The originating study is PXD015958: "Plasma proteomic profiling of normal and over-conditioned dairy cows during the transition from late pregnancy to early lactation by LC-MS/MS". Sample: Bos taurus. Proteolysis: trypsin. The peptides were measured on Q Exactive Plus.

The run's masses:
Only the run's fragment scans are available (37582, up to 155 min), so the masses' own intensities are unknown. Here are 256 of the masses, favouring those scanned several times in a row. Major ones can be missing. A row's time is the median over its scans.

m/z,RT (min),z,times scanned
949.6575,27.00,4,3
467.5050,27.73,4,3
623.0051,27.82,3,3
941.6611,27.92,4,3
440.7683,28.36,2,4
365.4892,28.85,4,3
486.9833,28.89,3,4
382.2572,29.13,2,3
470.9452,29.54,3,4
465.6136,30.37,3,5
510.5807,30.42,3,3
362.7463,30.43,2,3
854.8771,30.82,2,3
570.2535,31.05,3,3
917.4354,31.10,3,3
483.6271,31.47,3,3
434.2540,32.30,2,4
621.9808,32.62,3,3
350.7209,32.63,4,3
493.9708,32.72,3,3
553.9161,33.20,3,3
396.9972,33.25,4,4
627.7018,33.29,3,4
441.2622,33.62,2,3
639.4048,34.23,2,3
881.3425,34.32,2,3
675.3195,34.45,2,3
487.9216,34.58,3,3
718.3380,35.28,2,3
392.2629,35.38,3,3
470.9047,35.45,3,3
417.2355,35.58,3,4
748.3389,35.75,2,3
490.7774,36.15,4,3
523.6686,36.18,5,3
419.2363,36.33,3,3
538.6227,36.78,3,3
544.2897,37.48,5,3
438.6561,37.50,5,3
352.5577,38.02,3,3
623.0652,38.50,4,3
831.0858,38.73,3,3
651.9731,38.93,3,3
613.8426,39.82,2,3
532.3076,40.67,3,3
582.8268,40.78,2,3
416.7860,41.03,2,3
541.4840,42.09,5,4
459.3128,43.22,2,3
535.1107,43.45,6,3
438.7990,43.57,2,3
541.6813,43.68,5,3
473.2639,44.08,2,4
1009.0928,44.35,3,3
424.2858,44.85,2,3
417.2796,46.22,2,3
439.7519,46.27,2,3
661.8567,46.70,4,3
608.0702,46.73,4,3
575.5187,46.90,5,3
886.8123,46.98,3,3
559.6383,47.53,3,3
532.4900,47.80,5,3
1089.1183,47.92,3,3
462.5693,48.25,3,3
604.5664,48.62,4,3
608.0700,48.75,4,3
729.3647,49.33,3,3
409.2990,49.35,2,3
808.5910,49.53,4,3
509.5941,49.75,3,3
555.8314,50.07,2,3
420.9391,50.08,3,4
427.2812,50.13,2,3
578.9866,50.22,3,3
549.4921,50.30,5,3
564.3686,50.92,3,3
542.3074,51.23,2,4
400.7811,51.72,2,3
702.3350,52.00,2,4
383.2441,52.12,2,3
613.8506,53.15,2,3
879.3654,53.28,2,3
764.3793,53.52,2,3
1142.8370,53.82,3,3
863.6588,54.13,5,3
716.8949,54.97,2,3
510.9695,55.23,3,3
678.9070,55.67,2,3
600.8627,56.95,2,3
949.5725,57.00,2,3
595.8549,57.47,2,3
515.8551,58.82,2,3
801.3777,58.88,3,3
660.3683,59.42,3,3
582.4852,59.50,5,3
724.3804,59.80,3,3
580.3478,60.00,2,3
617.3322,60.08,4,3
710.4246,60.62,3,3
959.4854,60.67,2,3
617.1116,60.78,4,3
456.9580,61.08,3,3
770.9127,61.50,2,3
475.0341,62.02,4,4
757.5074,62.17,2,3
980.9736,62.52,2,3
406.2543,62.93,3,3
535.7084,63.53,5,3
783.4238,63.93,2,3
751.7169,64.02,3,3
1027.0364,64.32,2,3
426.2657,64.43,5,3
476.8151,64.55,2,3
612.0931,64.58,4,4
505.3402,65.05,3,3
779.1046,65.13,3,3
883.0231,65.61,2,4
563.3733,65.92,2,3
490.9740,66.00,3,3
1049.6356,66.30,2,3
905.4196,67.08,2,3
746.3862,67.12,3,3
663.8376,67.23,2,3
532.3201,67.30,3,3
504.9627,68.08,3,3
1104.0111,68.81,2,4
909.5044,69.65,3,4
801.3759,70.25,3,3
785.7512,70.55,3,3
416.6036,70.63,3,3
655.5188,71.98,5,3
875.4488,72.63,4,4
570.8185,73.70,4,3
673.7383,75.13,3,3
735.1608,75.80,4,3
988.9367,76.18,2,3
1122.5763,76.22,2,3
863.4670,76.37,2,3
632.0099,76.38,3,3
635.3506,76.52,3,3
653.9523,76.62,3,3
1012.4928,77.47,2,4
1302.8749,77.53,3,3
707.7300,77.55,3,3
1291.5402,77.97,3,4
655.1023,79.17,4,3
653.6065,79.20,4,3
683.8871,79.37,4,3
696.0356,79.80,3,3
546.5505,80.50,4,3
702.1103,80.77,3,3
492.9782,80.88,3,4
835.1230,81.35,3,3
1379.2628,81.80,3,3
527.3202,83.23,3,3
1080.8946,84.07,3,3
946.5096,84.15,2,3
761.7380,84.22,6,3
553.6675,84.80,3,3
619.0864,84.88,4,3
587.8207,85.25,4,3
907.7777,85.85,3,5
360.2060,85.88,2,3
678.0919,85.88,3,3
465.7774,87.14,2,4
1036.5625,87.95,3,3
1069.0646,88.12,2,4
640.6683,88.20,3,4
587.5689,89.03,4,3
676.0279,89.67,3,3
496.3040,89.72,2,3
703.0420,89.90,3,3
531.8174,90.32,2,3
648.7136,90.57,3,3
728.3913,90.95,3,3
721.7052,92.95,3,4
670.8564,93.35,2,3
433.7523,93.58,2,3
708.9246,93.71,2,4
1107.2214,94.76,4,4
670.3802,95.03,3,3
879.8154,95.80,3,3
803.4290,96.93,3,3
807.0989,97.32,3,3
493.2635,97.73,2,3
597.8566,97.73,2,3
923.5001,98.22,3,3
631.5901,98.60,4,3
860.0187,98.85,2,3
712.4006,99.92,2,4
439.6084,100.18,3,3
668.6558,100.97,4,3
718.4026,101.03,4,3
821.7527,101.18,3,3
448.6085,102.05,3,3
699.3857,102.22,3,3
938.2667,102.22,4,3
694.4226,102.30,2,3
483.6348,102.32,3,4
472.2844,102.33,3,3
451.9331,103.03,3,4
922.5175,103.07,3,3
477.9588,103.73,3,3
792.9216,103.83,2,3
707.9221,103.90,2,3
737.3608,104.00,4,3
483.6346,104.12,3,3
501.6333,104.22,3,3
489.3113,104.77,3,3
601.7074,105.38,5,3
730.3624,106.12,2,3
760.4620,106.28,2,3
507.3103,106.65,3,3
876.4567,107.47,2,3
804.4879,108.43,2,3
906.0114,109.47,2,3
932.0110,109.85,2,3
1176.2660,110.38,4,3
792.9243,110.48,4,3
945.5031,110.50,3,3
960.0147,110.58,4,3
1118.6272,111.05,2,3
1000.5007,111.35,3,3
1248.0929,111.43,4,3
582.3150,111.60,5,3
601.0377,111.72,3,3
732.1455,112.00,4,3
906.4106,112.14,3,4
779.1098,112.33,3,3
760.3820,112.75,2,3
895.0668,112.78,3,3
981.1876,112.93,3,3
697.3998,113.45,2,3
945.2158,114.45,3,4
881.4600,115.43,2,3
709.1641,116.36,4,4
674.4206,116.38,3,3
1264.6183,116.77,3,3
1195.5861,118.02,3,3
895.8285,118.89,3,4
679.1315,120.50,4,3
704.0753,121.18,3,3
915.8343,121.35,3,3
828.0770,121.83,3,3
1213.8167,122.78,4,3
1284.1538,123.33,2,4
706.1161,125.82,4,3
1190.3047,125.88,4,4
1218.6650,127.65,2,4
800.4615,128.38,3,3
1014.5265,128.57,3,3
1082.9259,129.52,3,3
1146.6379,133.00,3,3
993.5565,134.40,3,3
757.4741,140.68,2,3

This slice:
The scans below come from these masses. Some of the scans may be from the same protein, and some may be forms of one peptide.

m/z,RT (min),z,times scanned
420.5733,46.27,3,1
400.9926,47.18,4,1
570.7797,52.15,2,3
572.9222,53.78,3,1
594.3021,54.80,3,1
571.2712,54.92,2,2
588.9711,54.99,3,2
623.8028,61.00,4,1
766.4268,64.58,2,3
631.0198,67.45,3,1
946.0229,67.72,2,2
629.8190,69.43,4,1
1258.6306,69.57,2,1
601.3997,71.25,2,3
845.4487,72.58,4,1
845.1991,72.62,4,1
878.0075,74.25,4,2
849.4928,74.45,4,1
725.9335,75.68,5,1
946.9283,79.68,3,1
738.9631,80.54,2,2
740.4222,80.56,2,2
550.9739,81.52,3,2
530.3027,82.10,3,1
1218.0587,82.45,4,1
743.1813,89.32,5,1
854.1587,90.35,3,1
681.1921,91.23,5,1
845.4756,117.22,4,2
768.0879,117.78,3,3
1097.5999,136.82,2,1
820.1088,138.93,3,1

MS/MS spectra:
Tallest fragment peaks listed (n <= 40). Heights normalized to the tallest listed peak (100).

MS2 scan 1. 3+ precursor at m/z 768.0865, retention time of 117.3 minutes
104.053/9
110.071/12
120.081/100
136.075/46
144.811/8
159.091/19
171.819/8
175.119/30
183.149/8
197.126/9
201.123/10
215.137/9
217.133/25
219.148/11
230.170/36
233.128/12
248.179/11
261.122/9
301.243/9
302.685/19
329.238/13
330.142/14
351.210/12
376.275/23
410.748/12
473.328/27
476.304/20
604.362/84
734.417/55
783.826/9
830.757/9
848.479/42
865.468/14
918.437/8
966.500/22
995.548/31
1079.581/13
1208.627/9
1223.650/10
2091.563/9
Candidate: [TMT6plex]-VFQPFFVELTMPYSVIR
Conf.: high
Alternatives: none
Source protein: Alpha-2-macroglobulin (A2M, Q7SIH1)
Assignments: 120.081 immonium F; 604.362 b3; 734.417 y6; 136.075 immonium Y; 848.479 b5; 230.170 tag ion; 995.548 b6; 175.119 y1; 966.500 y8; 476.304 b2; 865.468 y7; 329.238 b1; 1079.581 y9; 233.128 PY-CO internal; 1223.650 b8; 1208.627 y10; 197.126 LT-H2O internal; 301.243 a1; 215.137 LT internal; 104.053 immonium M; 261.122 PY internal

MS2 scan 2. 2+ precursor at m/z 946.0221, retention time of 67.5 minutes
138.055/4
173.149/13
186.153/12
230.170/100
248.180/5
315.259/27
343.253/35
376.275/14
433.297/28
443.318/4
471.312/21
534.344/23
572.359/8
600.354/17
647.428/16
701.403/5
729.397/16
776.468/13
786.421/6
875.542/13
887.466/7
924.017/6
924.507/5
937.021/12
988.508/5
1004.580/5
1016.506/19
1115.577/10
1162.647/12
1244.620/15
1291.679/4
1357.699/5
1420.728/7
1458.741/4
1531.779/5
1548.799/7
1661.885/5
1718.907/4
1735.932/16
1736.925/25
Candidate: [TMT6plex]-IQEEGTEVELTGK[TMT6plex]
Conf.: high
Alternatives: none
Source protein: Alpha-2-macroglobulin (A2M, Q7SIH1)
Assignments: 230.170 tag ion; 343.253 b1; 433.297 y2; 315.259 a1; 534.344 y3; 471.312 b2; 1016.506 b7; 600.354 b3; 647.428 y4; 729.397 b4; 1244.620 b9; 376.275 y1; 776.468 y5; 875.542 y6; 1162.647 y9; 937.021 precursor-H2O(2+); 1115.577 b8; 572.359 a3; 1548.799 y12; 1420.728 y11; 887.466 b6; 786.421 b5; 1004.580 y7; 988.508 a7; 1357.699 b10; 701.403 a4; 1531.779 y12-NH3; 1458.741 b11; 443.318 a2

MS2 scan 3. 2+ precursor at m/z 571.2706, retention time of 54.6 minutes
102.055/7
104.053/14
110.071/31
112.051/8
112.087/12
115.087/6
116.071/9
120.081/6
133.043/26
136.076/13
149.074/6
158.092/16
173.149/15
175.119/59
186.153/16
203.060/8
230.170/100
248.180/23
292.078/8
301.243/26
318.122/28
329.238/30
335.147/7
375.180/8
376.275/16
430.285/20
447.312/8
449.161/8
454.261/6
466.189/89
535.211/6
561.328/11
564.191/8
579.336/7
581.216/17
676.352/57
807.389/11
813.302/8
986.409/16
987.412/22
Candidate: [TMT6plex]-VTMN[Deamidated]MC[Carbamidomethyl]R
Conf.: high
Alternatives: none
Source protein: Alpha-2-macroglobulin (A2M, Q7SIH1)
Assignments: 230.170 tag ion; 466.189 y3; 175.119 y1; 676.352 b4; 329.238 b1; 318.122 y2-NH3; 133.043 immonium C(cam); 301.243 a1; 430.285 b2; 581.216 y4; 158.092 y1-NH3; 104.053 immonium M; 112.087 immonium R-NH3; 807.389 b5; 561.328 b3; 564.191 y4-NH3; 813.302 y6; 292.078 MC[Carbamidomethyl] internal; 449.161 y3-NH3; 335.147 y2

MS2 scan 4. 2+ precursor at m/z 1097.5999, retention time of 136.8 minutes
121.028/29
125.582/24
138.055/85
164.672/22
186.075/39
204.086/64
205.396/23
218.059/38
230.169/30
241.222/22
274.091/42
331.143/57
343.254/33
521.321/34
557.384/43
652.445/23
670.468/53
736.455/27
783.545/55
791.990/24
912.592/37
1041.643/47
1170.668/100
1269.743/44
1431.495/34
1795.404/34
Candidate: [TMT6plex]-IITILEEEVQVSVC[Carbamidomethyl]GLY
Conf.: high
Alternatives: none
Source protein: Alpha-2-macroglobulin (A2M, Q7SIH1)
Assignments: 1170.668 b8; 331.143 C[Carbamidomethyl]GL internal; 783.545 b5; 670.468 b4; 1041.643 b7; 1269.743 b9; 557.384 b3; 912.592 b6; 343.254 b1; 230.169 tag ion

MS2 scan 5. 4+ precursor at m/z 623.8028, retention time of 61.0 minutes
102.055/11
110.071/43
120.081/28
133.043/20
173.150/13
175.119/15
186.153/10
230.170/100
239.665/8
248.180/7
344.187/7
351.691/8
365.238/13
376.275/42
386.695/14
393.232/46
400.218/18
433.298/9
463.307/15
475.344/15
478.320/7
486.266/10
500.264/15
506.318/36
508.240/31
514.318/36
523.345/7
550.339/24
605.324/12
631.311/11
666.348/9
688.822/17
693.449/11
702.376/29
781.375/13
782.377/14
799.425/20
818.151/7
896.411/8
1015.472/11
Candidate: [TMT6plex]-N[Deamidated]RDFVHFDDTSEPPTETVR
Conf.: fairly high
Alternatives: none
Source protein: Alpha-2-macroglobulin (A2M, Q7SIH1)
Assignments: 230.170 tag ion; 110.071 immonium H; 702.376 y6; 120.081 immonium F; 799.425 y7; 400.218 y7(2+); 688.822 b9(2+); 500.264 b6(2+); 175.119 y1; 605.324 y5; 631.311 b8(2+); 102.055 immonium E; 486.266 y4-H2O; 351.691 y6(2+)

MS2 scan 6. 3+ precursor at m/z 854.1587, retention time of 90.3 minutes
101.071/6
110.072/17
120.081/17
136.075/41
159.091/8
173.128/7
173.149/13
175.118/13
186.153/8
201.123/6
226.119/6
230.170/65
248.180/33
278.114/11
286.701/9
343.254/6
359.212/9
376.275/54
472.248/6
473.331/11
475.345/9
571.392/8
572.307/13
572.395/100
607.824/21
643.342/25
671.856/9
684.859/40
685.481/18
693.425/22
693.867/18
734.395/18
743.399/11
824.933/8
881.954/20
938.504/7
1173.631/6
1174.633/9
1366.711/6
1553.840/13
Candidate: [TMT6plex]-MRPEAELSAATVYNLLPVK[TMT6plex]
Conf.: high
Alternatives: none
Source protein: Alpha-2-macroglobulin (A2M, Q7SIH1)
Assignments: 572.395 y3; 230.170 tag ion; 376.275 y1; 136.075 immonium Y; 684.859 b11-H2O(2+); 643.342 b10(2+); 607.824 b9(2+); 881.954 b14(2+); 734.395 b12-H2O(2+); 693.867 b11(2+); 685.481 y4; 572.307 b8(2+); 278.114 YN internal; 475.345 y2; 286.701 y3(2+); 824.933 b13(2+); 938.504 b15(2+); 173.128 LS-CO internal; 201.123 LS internal; 472.248 b6(2+)

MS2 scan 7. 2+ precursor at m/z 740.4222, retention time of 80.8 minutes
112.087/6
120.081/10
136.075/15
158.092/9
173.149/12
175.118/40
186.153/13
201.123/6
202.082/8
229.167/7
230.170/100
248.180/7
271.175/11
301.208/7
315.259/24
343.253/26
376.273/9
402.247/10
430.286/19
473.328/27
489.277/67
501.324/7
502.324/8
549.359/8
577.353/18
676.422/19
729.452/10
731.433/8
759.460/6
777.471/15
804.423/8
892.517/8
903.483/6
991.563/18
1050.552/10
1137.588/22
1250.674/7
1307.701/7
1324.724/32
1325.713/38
Candidate: [TMT6plex]-LSFVTVDSNLR
Conf.: high
Alternatives: none
Source protein: Alpha-2-macroglobulin (A2M, Q7SIH1)
Assignments: 230.170 tag ion; 489.277 y4; 175.118 y1; 343.253 b1; 315.259 a1; 1137.588 y10; 676.422 b4; 430.286 b2; 577.353 b3; 991.563 b7; 777.471 b5; 271.175 y2-NH3; 402.247 y3; 1050.552 y9; 120.081 immonium F; 158.092 y1-NH3; 202.082 SN internal; 804.423 y7; 549.359 a3; 112.087 immonium R-NH3; 903.483 y8; 201.123 VT internal; 759.460 b5-H2O

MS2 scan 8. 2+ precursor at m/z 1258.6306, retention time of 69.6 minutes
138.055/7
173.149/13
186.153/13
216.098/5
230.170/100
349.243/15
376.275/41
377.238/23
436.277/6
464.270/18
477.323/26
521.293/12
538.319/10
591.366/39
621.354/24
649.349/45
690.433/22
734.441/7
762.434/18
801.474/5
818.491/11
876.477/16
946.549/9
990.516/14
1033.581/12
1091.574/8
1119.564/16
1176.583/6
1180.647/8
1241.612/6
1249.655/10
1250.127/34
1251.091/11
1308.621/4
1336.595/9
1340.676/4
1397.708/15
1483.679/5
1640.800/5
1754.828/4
Candidate: [TMT6plex]-FSGQLNNEGC[Carbamidomethyl]FSQQVNTK[TMT6plex]
Conf.: high
Alternatives: none
Source protein: a variant or close relative of Alpha-2-macroglobulin (A2M, Q7SIH1)
Assignments: 230.170 tag ion; 649.349 b4; 376.275 y1; 591.366 y3; 1250.127 precursor-NH3(2+); 477.323 y2; 621.354 a4; 377.238 b1; 690.433 y4; 762.434 b5; 464.270 b2; 876.477 b6; 1119.564 b8; 1397.708 y10; 349.243 a1; 990.516 b7; 521.293 b3; 1033.581 y7; 818.491 y5; 946.549 y6; 1180.647 y8; 734.441 a5; 1176.583 b9; 436.277 a2; 216.098 SQ internal; 1483.679 b11; 1754.828 y13; 1340.676 y9

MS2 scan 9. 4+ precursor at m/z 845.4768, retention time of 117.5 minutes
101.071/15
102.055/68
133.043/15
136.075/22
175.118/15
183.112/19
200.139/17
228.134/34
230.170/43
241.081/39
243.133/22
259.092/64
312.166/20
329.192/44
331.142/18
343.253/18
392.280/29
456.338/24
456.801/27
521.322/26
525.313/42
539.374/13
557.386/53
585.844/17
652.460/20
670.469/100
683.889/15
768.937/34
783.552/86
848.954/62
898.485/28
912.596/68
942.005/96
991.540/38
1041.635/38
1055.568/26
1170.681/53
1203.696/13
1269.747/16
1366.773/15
Against scan 4, the neutral mass is about 1184.69 Da heavier. The peaks in common include that scan's b1, b3, b4, b5, b6, b7, b8 and b9.
Candidate: [TMT6plex]-IITILEEEVQVSVC[Carbamidomethyl]GLYTYGK[TMT6plex]PVPGR
Conf.: high
Alternatives: none
Source protein: Alpha-2-macroglobulin (A2M, Q7SIH1)
Assignments: 670.469 b4; 942.005 y15(2+); 783.552 b5; 102.055 immonium E; 912.596 b6; 259.092 EE internal; 848.954 y13(2+); 557.386 b3; 1170.681 b8; 329.192 y3; 230.170 tag ion; 525.313 y5; 241.081 EE-H2O internal; 1041.635 b7; 991.540 y16(2+); 228.134 VQ internal; 768.937 y12(2+); 898.485 y14(2+); 1055.568 y17(2+); 456.338 b2; 243.133 LE internal; 136.075 immonium Y; 312.166 y3-NH3; 652.460 b4-H2O; 331.142 C[Carbamidomethyl]GL internal; 343.253 b1; 200.139 VQ-CO internal; 1269.747 b9; 133.043 immonium C(cam); 101.071 immonium Q; 683.889 y10(2+); 1366.773 y10; 175.118 y1; 539.374 b3-H2O; 1203.696 y9

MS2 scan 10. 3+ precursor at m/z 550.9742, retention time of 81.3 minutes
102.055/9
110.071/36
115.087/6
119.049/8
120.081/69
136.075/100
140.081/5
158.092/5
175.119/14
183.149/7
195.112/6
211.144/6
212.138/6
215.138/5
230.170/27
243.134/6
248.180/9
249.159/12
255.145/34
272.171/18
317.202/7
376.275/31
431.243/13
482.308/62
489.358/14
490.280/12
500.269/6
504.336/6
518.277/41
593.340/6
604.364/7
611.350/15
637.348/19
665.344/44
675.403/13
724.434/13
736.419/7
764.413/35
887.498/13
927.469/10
Candidate: [TMT6plex]-SNSFVYLEPLPR
Conf.: high
Alternatives: none
Source protein: Alpha-2-macroglobulin (A2M, Q7SIH1)
Assignments: 136.075 immonium Y; 120.081 immonium F; 482.308 y4; 665.344 b4; 518.277 b3; 764.413 b5; 255.145 y2-NH3; 230.170 tag ion; 637.348 a4; 272.171 y2; 611.350 y5; 175.119 y1; 887.498 y7; 724.434 y6; 431.243 b2; 490.280 a3; 927.469 b6; 102.055 immonium E; 736.419 a5; 183.149 PL-CO internal; 317.202 b1; 500.269 b3-H2O; 211.144 PL internal; 243.134 LE internal; 593.340 y5-H2O; 215.138 LE-CO internal; 158.092 y1-NH3

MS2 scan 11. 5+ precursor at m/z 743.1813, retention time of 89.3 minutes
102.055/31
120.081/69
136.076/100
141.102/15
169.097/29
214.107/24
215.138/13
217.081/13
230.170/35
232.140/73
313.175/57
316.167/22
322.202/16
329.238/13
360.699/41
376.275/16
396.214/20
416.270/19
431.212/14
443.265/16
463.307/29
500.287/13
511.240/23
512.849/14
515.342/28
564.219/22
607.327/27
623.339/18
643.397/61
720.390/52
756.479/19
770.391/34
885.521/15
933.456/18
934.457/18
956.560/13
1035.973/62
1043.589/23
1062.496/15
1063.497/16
Candidate: [TMT6plex]-VSVQLEASPAFLAVPEK[TMT6plex]EQETYC[Carbamidomethyl]IC[Carbamidomethyl]GN[Deamidated]GR
Conf.: fairly high
Alternatives: none
Source protein: Alpha-2-macroglobulin (A2M, Q7SIH1)
Assignments: 136.076 immonium Y; 232.140 y2; 120.081 immonium F; 1035.973 y15(2+); 643.397 b4; 230.170 tag ion; 102.055 immonium E; 169.097 PA internal; 515.342 b3; 1043.589 b8; 564.219 y5; 316.167 PAF internal; 756.479 b5; 416.270 b2; 141.102 PA-CO internal; 885.521 b6; 956.560 b7; 500.287 PAFLA internal; 329.238 b1

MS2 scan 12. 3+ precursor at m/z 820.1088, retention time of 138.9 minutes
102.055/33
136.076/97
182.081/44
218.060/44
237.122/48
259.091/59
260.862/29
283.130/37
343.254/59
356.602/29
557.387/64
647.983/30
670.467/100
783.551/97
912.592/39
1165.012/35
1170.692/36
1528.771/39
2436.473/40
Against scan 4, this peptide measures about 264.12 Da heavier. The peaks in common include scan 4's b1, b3, b4, b5, b6 and b8.
Candidate: [TMT6plex]-IITILEEEVQVSVC[Carbamidomethyl]GLYTY
Conf.: fairly high
Alternatives: none
Source protein: Alpha-2-macroglobulin (A2M, Q7SIH1)
Assignments: 670.467 b4; 136.076 immonium Y; 783.551 b5; 557.387 b3; 259.091 EE internal; 343.254 b1; 182.081 y1; 218.060 C[Carbamidomethyl]G internal; 912.592 b6; 283.130 y2; 1170.692 b8; 102.055 immonium E

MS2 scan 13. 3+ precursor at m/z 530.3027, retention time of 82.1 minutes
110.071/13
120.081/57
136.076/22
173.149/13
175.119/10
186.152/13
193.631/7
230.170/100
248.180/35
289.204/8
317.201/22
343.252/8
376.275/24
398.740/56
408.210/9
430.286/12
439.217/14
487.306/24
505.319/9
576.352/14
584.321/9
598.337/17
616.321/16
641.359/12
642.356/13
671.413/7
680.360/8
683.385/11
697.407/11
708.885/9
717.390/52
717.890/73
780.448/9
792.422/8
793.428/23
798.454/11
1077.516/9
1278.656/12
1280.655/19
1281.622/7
Candidate: [TMT6plex]-SLFTDVVAEK[TMT6plex] plus a sodium ion in place of a proton (+21.982 Da), site not determined
Conf.: fairly high
Alternatives: none
Source protein: Alpha-2-macroglobulin (A2M, Q7SIH1)
Assignments: 230.170 tag ion; 120.081 immonium F; 398.740 y5(2+); 376.275 y1; 793.428 b5; 317.201 b1; 598.337 y3; 430.286 b2; 697.407 y4; 289.204 a1

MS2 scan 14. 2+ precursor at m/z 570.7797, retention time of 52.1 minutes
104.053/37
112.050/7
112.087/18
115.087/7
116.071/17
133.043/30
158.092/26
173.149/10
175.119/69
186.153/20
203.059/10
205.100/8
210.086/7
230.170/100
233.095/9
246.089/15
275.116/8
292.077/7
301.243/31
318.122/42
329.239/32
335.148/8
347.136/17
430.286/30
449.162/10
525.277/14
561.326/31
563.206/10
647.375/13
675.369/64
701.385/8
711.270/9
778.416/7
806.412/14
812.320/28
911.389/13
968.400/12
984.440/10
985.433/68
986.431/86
Against scan 3, the neutral mass is about 0.98 Da lighter. Shared peaks include that scan's b1, b2, b3, y1 and y2. Shifted by that mass: that scan's b4 to 675.369, b5 to 806.412, y6 to 812.320.
Candidate: [TMT6plex]-VTMNMC[Carbamidomethyl]R
Conf.: high
Alternatives: none
Source protein: Alpha-2-macroglobulin (A2M, Q7SIH1)
Assignments: 230.170 tag ion; 175.119 y1; 675.369 b4; 318.122 y2-NH3; 104.053 immonium M; 329.239 b1; 561.326 b3; 301.243 a1; 133.043 immonium C(cam); 430.286 b2; 812.320 y6; 158.092 y1-NH3; 112.087 immonium R-NH3; 347.136 TMN internal; 246.089 MN internal; 806.412 b5; 647.375 a4; 563.206 y4-NH3; 449.162 y3-NH3; 711.270 y5; 233.095 TM internal; 205.100 TM-CO internal; 335.148 y2; 292.077 MC[Carbamidomethyl] internal; 778.416 a5

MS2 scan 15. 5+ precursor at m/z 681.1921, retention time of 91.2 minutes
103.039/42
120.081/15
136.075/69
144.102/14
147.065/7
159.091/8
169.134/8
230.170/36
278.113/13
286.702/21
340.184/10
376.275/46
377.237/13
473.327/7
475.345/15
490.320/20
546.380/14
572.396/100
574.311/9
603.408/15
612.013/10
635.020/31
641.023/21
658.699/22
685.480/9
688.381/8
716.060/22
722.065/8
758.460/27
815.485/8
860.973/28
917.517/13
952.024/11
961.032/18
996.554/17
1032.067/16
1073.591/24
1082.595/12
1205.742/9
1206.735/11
Candidate: [TMT6plex]-AVDQSVLLM[Oxidation]RPEAELSAATVYNLLPVK[TMT6plex]
Conf.: low
Alternatives: [TMT6plex]-AVDQSVLLMRP[Oxidation]EAELSAATVYNLLPVK[TMT6plex] (very low)
The doubt is over which residue is modified.
Source protein: Alpha-2-macroglobulin (A2M, Q7SIH1), if the peptide is right
Assignments under the best match: 572.396 y3; 136.075 immonium Y; 376.275 y1; 230.170 tag ion; 286.702 y3(2+); 475.345 y2; 685.480 y4

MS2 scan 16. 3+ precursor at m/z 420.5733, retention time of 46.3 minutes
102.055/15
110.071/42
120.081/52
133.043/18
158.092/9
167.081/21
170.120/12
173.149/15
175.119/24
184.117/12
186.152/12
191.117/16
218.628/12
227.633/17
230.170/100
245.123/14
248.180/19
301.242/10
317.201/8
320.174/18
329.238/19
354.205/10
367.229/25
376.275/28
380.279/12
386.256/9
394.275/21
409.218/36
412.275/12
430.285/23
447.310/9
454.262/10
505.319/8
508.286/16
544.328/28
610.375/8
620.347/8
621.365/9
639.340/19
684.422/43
Candidate: [TMT6plex]-HSANLVFSR
Conf.: high
Alternatives: none
Source protein: Alpha-2-macroglobulin (A2M, Q7SIH1)
Assignments: 230.170 tag ion; 120.081 immonium F; 110.071 immonium H; 409.218 y3; 367.229 b1; 175.119 y1; 639.340 b4; 320.174 b4(2+); 227.633 b2(2+); 508.286 y4; 245.123 y2-NH3; 184.117 b1(2+); 218.628 b2-H2O(2+); 454.262 b2; 158.092 y1-NH3; 621.365 y5

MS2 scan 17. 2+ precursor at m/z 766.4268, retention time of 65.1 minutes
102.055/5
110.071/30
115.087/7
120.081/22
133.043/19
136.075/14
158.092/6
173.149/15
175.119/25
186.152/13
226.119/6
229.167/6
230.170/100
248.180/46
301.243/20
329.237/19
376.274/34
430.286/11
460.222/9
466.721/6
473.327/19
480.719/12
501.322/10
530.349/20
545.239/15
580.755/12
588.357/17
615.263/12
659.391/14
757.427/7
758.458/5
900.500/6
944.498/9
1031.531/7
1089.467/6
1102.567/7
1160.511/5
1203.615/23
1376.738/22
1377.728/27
Candidate: [TMT6plex]-VTASPQSLC[Carbamidomethyl]ALR
Conf.: high
Alternatives: none
Source protein: Alpha-2-macroglobulin (A2M, Q7SIH1)
Assignments: 230.170 tag ion; 175.119 y1; 1203.615 y11; 301.243 a1; 133.043 immonium C(cam); 329.237 b1; 473.327 a3; 588.357 b4; 430.286 b2; 501.322 b3; 944.498 y8; 1102.567 y10; 757.427 precursor-H2O(2+); 1031.531 y9; 158.092 y1-NH3; 900.500 b7

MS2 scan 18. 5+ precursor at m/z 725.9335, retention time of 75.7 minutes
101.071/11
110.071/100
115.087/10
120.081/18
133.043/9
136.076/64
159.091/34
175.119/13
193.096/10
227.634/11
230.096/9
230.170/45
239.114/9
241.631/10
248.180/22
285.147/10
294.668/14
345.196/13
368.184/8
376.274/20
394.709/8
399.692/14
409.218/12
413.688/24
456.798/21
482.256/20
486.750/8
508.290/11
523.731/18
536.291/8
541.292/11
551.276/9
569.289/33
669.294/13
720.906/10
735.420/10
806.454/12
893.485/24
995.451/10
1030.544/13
Against scan 16, the neutral mass is about 2365.93 Da heavier. Recurring here: scan 16's y1, y3 and y4.
Candidate: [TMT6plex]-DHSPC[Carbamidomethyl]YGYQWLSEEHQDAYHSANLVFSR
Conf.: high
Alternatives: none
Source protein: Alpha-2-macroglobulin (A2M, Q7SIH1)
Assignments: 110.071 immonium H; 136.076 immonium Y; 230.170 tag ion; 159.091 immonium W; 569.289 b3; 893.485 y8; 413.688 b5(2+); 482.256 b2; 523.731 b7(2+); 120.081 immonium F; 345.196 b1; 669.294 b9(2+); 1030.544 y9; 175.119 y1; 806.454 y7; 409.218 y3; 508.290 y4; 541.292 a3; 101.071 immonium Q; 241.631 b2(2+); 995.451 y17(2+); 285.147 b3(2+); 735.420 y6; 551.276 b3-H2O; 133.043 immonium C(cam)

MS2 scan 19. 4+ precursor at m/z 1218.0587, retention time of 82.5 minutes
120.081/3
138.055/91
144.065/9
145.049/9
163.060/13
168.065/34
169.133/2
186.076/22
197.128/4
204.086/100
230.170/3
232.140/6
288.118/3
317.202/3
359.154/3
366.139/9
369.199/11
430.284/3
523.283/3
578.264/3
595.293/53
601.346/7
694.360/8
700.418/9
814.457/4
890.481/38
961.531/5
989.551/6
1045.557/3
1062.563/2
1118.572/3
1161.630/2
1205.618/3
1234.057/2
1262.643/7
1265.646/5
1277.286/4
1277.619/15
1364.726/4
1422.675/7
Candidate: none found

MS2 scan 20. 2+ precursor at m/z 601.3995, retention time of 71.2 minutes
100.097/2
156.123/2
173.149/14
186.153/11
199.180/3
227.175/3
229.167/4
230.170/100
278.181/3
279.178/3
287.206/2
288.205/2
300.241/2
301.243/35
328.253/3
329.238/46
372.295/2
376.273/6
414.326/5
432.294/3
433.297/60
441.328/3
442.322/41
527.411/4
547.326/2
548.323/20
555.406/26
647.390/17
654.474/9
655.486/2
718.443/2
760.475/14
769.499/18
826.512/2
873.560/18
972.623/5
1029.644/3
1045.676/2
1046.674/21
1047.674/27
Candidate: [TMT6plex]-VLLVDGK[TMT6plex]
Conf.: high
Alternatives: none
Source protein: Alpha-2-macroglobulin (A2M, Q7SIH1)
Assignments: 230.170 tag ion; 433.297 y2; 329.238 b1; 442.322 b2; 301.243 a1; 555.406 b3; 548.323 y3; 873.560 y6; 769.499 b5; 647.390 y4; 760.475 y5; 654.474 b4; 376.273 y1; 414.326 a2; 527.411 a3; 199.180 LL-CO internal; 227.175 LL internal

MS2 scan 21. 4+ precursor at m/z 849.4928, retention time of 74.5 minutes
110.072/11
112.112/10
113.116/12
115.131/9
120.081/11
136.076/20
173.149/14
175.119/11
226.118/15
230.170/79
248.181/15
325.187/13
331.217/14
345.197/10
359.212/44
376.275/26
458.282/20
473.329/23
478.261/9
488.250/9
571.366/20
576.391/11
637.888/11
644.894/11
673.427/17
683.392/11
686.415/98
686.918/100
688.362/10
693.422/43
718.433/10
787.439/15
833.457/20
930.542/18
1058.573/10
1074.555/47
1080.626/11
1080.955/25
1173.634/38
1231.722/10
Candidate: [TMT6plex]-EESLVFVQTDK[TMT6plex]PIYK[TMT6plex]PEQTVK[TMT6plex]
Conf.: fairly high
Alternatives: none
Source protein: Alpha-2-macroglobulin (A2M, Q7SIH1)
Assignments: 230.170 tag ion; 359.212 b1; 376.275 y1; 136.076 immonium Y; 930.542 y6; 673.427 y11(3+); 787.439 b5; 331.217 a1; 120.081 immonium F; 576.391 y3; 488.250 b2

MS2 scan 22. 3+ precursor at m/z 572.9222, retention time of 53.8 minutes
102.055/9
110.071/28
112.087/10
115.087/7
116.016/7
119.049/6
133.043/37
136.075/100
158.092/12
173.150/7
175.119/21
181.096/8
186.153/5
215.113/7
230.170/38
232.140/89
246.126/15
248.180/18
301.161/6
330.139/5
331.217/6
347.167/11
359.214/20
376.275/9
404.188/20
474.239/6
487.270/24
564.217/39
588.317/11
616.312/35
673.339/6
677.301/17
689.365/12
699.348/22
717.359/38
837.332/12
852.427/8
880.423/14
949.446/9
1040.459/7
Candidate: [TMT6plex]-EQETYC[Carbamidomethyl]IC[Carbamidomethyl]GN[Deamidated]GR
Conf.: high
Alternatives: none
Source protein: Alpha-2-macroglobulin (A2M, Q7SIH1)
Assignments: 136.075 immonium Y; 232.140 y2; 564.217 y5; 717.359 b4; 230.170 tag ion; 133.043 immonium C(cam); 616.312 b3; 487.270 b2; 699.348 b4-H2O; 175.119 y1; 359.214 b1; 404.188 y4; 677.301 y6; 880.423 b5; 689.365 a4; 158.092 y1-NH3; 837.332 y7; 588.317 a3; 347.167 y3; 112.087 immonium R-NH3; 102.055 immonium E; 852.427 a5; 215.113 y2-NH3; 1040.459 b6; 331.217 a1; 330.139 y3-NH3

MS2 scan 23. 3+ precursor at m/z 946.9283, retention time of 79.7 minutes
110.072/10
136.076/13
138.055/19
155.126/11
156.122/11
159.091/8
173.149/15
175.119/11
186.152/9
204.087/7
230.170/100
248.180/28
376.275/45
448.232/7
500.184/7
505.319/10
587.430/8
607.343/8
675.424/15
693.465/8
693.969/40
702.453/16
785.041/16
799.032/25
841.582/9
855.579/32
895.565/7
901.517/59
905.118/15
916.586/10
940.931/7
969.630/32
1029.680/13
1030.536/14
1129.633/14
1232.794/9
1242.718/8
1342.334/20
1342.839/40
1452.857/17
Candidate: [TMT6plex]-K[TMT6plex]DTIIK[TMT6plex]PLLVEPEGLEK[TMT6plex]
Conf.: high
Alternatives: none
Source protein: Alpha-2-macroglobulin (A2M, Q7SIH1)
Assignments: 230.170 tag ion; 901.517 y6; 376.275 y1; 693.969 b6(2+); 969.630 b11(2+); 855.579 b9(2+); 799.032 b8(2+); 1452.857 y11; 702.453 b2; 905.118 b10(2+); 675.424 y4; 1129.633 y8; 1029.680 b5; 505.319 y2; 916.586 b4; 587.430 b1; 1242.718 y9; 940.931 precursor-H2O(3+)

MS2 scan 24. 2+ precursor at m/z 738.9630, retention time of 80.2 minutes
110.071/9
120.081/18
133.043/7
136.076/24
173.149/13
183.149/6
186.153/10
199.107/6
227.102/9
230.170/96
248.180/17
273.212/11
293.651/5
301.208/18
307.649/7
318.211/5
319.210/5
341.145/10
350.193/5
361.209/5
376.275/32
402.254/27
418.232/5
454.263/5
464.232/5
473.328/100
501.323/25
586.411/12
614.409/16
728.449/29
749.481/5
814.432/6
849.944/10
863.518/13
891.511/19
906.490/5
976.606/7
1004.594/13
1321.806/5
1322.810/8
Candidate: [TMT6plex]-ATVLNYLPK[TMT6plex]
Conf.: high
Alternatives: none
Source protein: Alpha-2-macroglobulin (A2M, Q7SIH1)
Assignments: 473.328 y2; 230.170 tag ion; 376.275 y1; 728.449 b5; 402.254 b2; 501.323 b3; 136.076 immonium Y; 891.511 b6; 301.208 b1; 614.409 b4; 863.518 y5; 1004.594 b7; 586.411 y3; 273.212 a1; 976.606 y6; 749.481 y4

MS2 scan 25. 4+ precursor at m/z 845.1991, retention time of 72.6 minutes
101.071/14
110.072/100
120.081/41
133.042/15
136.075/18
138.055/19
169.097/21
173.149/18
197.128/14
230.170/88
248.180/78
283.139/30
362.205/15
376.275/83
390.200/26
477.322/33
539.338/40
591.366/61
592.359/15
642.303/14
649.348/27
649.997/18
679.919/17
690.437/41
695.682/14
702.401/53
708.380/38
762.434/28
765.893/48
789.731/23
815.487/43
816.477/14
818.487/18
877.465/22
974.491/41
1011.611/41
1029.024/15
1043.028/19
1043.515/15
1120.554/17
Candidate: [TMT6plex]-FSGELNNEGC[Carbamidomethyl]FSQQVN[Deamidated]TK[TMT6plex]IFQLK[TMT6plex] isolated at M+1
Conf.: very low
Alternatives: [TMT6plex]-VWDGNTLTYYRRPWNVASLTYDTK[TMT6plex] (very low); [TMT6plex]-FSGELNNEGC[Carbamidomethyl]FSQQVNTK[TMT6plex]IFQ[Deamidated]LK[TMT6plex] isolated at M+1 (very low); [TMT6plex]-FSGELNNEGC[Carbamidomethyl]FSQQ[Deamidated]VNTK[TMT6plex]IFQLK[TMT6plex] isolated at M+1 (very low)
Source protein: Alpha-2-macroglobulin (A2M, Q7SIH1), if the peptide is right
Assignments under the best match: 230.170 tag ion; 376.275 y1; 120.081 immonium F; 974.491 b7-NH3; 1011.611 y13-H2O(2+); 877.465 b6; 1120.554 b8; 133.042 immonium C(cam); 101.071 immonium Q

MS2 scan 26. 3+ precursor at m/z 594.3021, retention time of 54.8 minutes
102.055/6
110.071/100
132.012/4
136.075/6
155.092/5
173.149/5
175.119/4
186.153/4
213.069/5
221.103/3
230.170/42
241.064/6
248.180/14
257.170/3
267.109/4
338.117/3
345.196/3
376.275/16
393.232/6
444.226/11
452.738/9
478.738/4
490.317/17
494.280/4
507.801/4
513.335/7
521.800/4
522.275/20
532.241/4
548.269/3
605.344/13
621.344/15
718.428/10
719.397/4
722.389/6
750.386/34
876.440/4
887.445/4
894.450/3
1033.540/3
Candidate: [TMT6plex]-YEVEH[Oxidation]C[Carbamidomethyl]LDNK[TMT6plex]
Conf.: low
Alternatives: none
Source protein: a variant or close relative of Alpha-2-macroglobulin (A2M, Q7SIH1), if the peptide is right
Assignments: 110.071 immonium H; 230.170 tag ion; 750.386 b4; 522.275 b2; 490.317 y2; 376.275 y1; 621.344 b3; 605.344 y3; 718.428 y4; 722.389 a4; 102.055 immonium E; 393.232 b1; 136.075 immonium Y; 494.280 a2; 532.241 b6(2+)

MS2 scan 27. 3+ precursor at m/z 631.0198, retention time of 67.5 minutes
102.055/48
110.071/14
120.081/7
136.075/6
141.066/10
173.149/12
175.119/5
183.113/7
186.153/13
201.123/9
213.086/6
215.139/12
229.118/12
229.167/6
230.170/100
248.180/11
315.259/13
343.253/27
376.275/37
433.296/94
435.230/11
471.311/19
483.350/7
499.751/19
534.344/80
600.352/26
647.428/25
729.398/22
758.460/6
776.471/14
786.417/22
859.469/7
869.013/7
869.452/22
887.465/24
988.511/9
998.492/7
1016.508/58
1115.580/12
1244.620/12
Same neutral mass as scan 2, in a different charge state and at about the same time. Recurring here: scan 2's b7, b8, b9, y1, y2, y3, y4 and y5.
Candidate: [TMT6plex]-IQEEGTEVELTGK[TMT6plex]
Conf.: high
Alternatives: none
Source protein: Alpha-2-macroglobulin (A2M, Q7SIH1)
Assignments: 230.170 tag ion; 433.296 y2; 534.344 y3; 1016.508 b7; 102.055 immonium E; 376.275 y1; 343.253 b1; 600.352 b3; 647.428 y4; 887.465 b6; 786.417 b5; 729.398 b4; 869.452 b6-H2O; 471.311 b2; 776.471 y5; 315.259 a1; 1244.620 b9; 229.118 EV internal; 1115.580 b8; 215.139 LT internal; 201.123 EV-CO internal; 988.511 a7; 859.469 a6; 998.492 b7-H2O; 758.460 y5-H2O

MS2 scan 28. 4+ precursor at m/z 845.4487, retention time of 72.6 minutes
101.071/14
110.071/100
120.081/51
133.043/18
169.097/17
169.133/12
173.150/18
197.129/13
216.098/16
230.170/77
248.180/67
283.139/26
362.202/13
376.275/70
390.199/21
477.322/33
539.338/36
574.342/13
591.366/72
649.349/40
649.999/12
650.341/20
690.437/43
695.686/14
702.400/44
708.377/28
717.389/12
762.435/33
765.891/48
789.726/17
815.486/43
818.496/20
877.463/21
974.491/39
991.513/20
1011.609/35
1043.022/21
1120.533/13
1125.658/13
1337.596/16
Candidate: [TMT6plex]-FSGELNNEGC[Carbamidomethyl]FSQQVN[Deamidated]TK[TMT6plex]IFQLK[TMT6plex] isolated at M+2
Conf.: very low
Alternatives: [TMT6plex]-FSGELNNEGC[Carbamidomethyl]FSQQVNTK[TMT6plex]IFQ[Deamidated]LK[TMT6plex] isolated at M+2 (very low); [TMT6plex]-FSGELNNEGC[Carbamidomethyl]FSQQ[Deamidated]VNTK[TMT6plex]IFQLK[TMT6plex] isolated at M+2 (very low); [TMT6plex]-FSGELNNEGC[Carbamidomethyl]FSQ[Deamidated]QVNTK[TMT6plex]IFQLK[TMT6plex] isolated at M+2 (very low)
Source protein: Alpha-2-macroglobulin (A2M, Q7SIH1), if the peptide is right
Assignments under the best match: 230.170 tag ion; 376.275 y1; 120.081 immonium F; 974.491 b7-NH3; 1011.609 y13-H2O(2+); 877.463 b6; 991.513 b7; 650.341 b4; 133.043 immonium C(cam); 1337.596 b10; 101.071 immonium Q; 1120.533 b8; 574.342 N[Deamidated]TK[TMT6plex] internal

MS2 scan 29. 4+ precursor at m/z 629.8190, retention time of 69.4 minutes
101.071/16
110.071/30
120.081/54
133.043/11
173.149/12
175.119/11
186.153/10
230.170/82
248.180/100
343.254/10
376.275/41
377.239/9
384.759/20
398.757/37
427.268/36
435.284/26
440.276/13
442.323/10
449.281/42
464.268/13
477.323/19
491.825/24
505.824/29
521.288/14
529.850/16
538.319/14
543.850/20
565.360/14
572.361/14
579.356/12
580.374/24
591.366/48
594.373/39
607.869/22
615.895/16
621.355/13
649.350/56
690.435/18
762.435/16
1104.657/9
Same neutral mass as scan 8, at another charge and at about the same time. Recurring here: scan 8's b2, b3, b4, b5, y1, y2, y3 and y4.
Candidate: [TMT6plex]-FSGQLNNEGC[Carbamidomethyl]FSQQVNTK[TMT6plex]
Conf.: high
Alternatives: none
Source protein: a variant or close relative of Alpha-2-macroglobulin (A2M, Q7SIH1)
Assignments: 230.170 tag ion; 649.350 b4; 120.081 immonium F; 591.366 y3; 376.275 y1; 477.323 y2; 690.435 y4; 762.435 b5; 101.071 immonium Q; 521.288 b3; 621.355 a4; 464.268 b2; 133.043 immonium C(cam); 377.239 b1

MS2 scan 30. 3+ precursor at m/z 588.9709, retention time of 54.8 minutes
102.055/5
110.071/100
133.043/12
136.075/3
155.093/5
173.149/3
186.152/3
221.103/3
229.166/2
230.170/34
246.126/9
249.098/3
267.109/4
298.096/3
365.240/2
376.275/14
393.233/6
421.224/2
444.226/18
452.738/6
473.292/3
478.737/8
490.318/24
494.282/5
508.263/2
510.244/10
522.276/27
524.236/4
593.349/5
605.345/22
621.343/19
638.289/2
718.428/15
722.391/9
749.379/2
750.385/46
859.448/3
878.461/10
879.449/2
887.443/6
Candidate: [TMT6plex]-YEVEHC[Carbamidomethyl]LDNK[TMT6plex]
Conf.: high
Alternatives: none
Source protein: a variant or close relative of Alpha-2-macroglobulin (A2M, Q7SIH1)
Assignments: 110.071 immonium H; 750.385 b4; 230.170 tag ion; 522.276 b2; 490.318 y2; 605.345 y3; 621.343 b3; 444.226 b5(2+); 718.428 y4; 376.275 y1; 133.043 immonium C(cam); 878.461 y5; 722.391 a4; 393.233 b1; 887.443 b5; 494.282 a2; 593.349 a3; 102.055 immonium E; 524.236 b6(2+); 267.109 EH internal; 473.292 y2-NH3; 249.098 EH-H2O internal; 298.096 HC[Carbamidomethyl] internal; 859.448 a5; 136.075 immonium Y; 365.240 a1; 508.263 y6(2+)

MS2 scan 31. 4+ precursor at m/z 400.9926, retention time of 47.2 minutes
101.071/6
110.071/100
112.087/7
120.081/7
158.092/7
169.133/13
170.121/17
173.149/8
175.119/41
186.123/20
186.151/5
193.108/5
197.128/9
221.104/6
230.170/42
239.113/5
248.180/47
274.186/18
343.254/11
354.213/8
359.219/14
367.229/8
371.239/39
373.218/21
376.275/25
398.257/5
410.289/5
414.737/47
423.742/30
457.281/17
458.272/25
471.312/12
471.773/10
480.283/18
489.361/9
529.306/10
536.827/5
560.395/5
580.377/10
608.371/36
Candidate: [TMT6plex]-IQHHTLLASPVR
Conf.: high
Alternatives: none
Source protein: Alpha-2-macroglobulin (A2M, Q7SIH1)
Assignments: 110.071 immonium H; 414.737 b5-H2O(2+); 230.170 tag ion; 175.119 y1; 371.239 y3; 608.371 b3; 423.742 b5(2+); 458.272 y4; 373.218 b4(2+); 186.123 y3(2+); 480.283 b6(2+); 274.186 y2; 169.133 PV-CO internal; 471.312 b2; 343.254 b1; 529.306 y5; 471.773 b6-NH3(2+); 580.377 a3; 197.128 PV internal; 354.213 y3-NH3; 158.092 y1-NH3; 112.087 immonium R-NH3; 101.071 immonium Q; 221.104 HT-H2O internal; 239.113 HT internal; 536.827 b7(2+)

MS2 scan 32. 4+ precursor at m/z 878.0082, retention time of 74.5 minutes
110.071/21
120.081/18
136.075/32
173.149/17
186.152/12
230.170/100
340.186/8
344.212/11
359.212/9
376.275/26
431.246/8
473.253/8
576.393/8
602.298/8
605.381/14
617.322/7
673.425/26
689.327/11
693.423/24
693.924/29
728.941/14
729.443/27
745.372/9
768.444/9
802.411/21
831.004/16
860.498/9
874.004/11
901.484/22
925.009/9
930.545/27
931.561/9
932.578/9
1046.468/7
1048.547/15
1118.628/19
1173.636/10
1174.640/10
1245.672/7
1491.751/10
Compared with scan 21, this peptide measures about 114.06 Da heavier. The peaks in common include scan 21's y1, y3, y6 and y11(3+). Moved by the same mass: scan 21's b2 to 602.298 (b3 here), b5 to 901.484 (b6 here).
Candidate: [TMT6plex]-NEESLVFVQTDK[TMT6plex]PIYK[TMT6plex]PEQTVK[TMT6plex]
Conf.: high
Alternatives: none
Source protein: Alpha-2-macroglobulin (A2M, Q7SIH1)
Assignments: 230.170 tag ion; 136.075 immonium Y; 930.545 y6; 673.425 y11(3+); 376.275 y1; 901.484 b6; 802.411 b5; 120.081 immonium F; 831.004 y10(2+); 1048.547 b7; 689.327 b4; 344.212 b1; 1491.751 b11; 925.009 b12(2+); 860.498 b16(3+); 576.393 y3; 602.298 b3; 473.253 b2

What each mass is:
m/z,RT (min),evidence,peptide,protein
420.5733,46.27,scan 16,[TMT6plex]-HSANLVFSR,A2M
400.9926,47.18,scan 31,[TMT6plex]-IQHHTLLASPVR,A2M
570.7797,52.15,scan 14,[TMT6plex]-VTMNMC[Carbamidomethyl]R,A2M
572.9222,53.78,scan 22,[TMT6plex]-EQETYC[Carbamidomethyl]IC[Carbamidomethyl]GN[Deamidated]GR,A2M
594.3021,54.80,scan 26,[TMT6plex]-YEVEH[Oxidation]C[Carbamidomethyl]LDNK[TMT6plex] (uncertain),"a variant or close relative of A2M, if the peptide is right"
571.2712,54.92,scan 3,[TMT6plex]-VTMN[Deamidated]MC[Carbamidomethyl]R,A2M
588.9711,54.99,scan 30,[TMT6plex]-YEVEHC[Carbamidomethyl]LDNK[TMT6plex],a variant or close relative of A2M
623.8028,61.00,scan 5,[TMT6plex]-N[Deamidated]RDFVHFDDTSEPPTETVR,A2M
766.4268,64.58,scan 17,[TMT6plex]-VTASPQSLC[Carbamidomethyl]ALR,A2M
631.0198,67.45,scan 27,[TMT6plex]-IQEEGTEVELTGK[TMT6plex],A2M
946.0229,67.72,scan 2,[TMT6plex]-IQEEGTEVELTGK[TMT6plex],A2M
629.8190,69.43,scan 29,[TMT6plex]-FSGQLNNEGC[Carbamidomethyl]FSQQVNTK[TMT6plex],a variant or close relative of A2M
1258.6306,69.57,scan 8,[TMT6plex]-FSGQLNNEGC[Carbamidomethyl]FSQQVNTK[TMT6plex],a variant or close relative of A2M
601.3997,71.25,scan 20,[TMT6plex]-VLLVDGK[TMT6plex],A2M
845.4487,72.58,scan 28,[TMT6plex]-FSGELNNEGC[Carbamidomethyl]FSQQVN[Deamidated]TK[TMT6plex]IFQLK[TMT6plex] isolated at M+2 (only a guess),"A2M, if the peptide is right"
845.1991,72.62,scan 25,[TMT6plex]-FSGELNNEGC[Carbamidomethyl]FSQQVN[Deamidated]TK[TMT6plex]IFQLK[TMT6plex] isolated at M+1 (only a guess),"A2M, if the peptide is right"
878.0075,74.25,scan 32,[TMT6plex]-NEESLVFVQTDK[TMT6plex]PIYK[TMT6plex]PEQTVK[TMT6plex],A2M
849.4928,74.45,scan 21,[TMT6plex]-EESLVFVQTDK[TMT6plex]PIYK[TMT6plex]PEQTVK[TMT6plex],A2M
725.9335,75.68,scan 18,[TMT6plex]-DHSPC[Carbamidomethyl]YGYQWLSEEHQDAYHSANLVFSR,A2M
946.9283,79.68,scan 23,[TMT6plex]-K[TMT6plex]DTIIK[TMT6plex]PLLVEPEGLEK[TMT6plex],A2M
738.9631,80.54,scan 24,[TMT6plex]-ATVLNYLPK[TMT6plex],A2M
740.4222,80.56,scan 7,[TMT6plex]-LSFVTVDSNLR,A2M
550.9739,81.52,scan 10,[TMT6plex]-SNSFVYLEPLPR,A2M
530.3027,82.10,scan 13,"[TMT6plex]-SLFTDVVAEK[TMT6plex] plus a sodium ion in place of a proton (+21.982 Da), site not determined",A2M
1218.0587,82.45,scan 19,unlabelled,-
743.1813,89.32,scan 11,[TMT6plex]-VSVQLEASPAFLAVPEK[TMT6plex]EQETYC[Carbamidomethyl]IC[Carbamidomethyl]GN[Deamidated]GR,A2M
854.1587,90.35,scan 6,[TMT6plex]-MRPEAELSAATVYNLLPVK[TMT6plex],A2M
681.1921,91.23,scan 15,[TMT6plex]-AVDQSVLLM[Oxidation]RPEAELSAATVYNLLPVK[TMT6plex] (only a guess),"A2M, if the peptide is right"
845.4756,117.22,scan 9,[TMT6plex]-IITILEEEVQVSVC[Carbamidomethyl]GLYTYGK[TMT6plex]PVPGR,A2M
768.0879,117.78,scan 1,[TMT6plex]-VFQPFFVELTMPYSVIR,A2M
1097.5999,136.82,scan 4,[TMT6plex]-IITILEEEVQVSVC[Carbamidomethyl]GLY,A2M
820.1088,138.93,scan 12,[TMT6plex]-IITILEEEVQVSVC[Carbamidomethyl]GLYTY,A2M

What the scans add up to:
- Scans 1, 2, 3, 4, 5, 6, 7, 8, 9, 10, 11, 12, 13, 14, 16, 17, 18, 20, 21, 22, 23, 24, 27, 29, 30, 31 and 32: 24 peptides of Alpha-2-macroglobulin (A2M, Q7SIH1) or of its close relatives. Scans 15, 25, 26 and 28 may belong here too.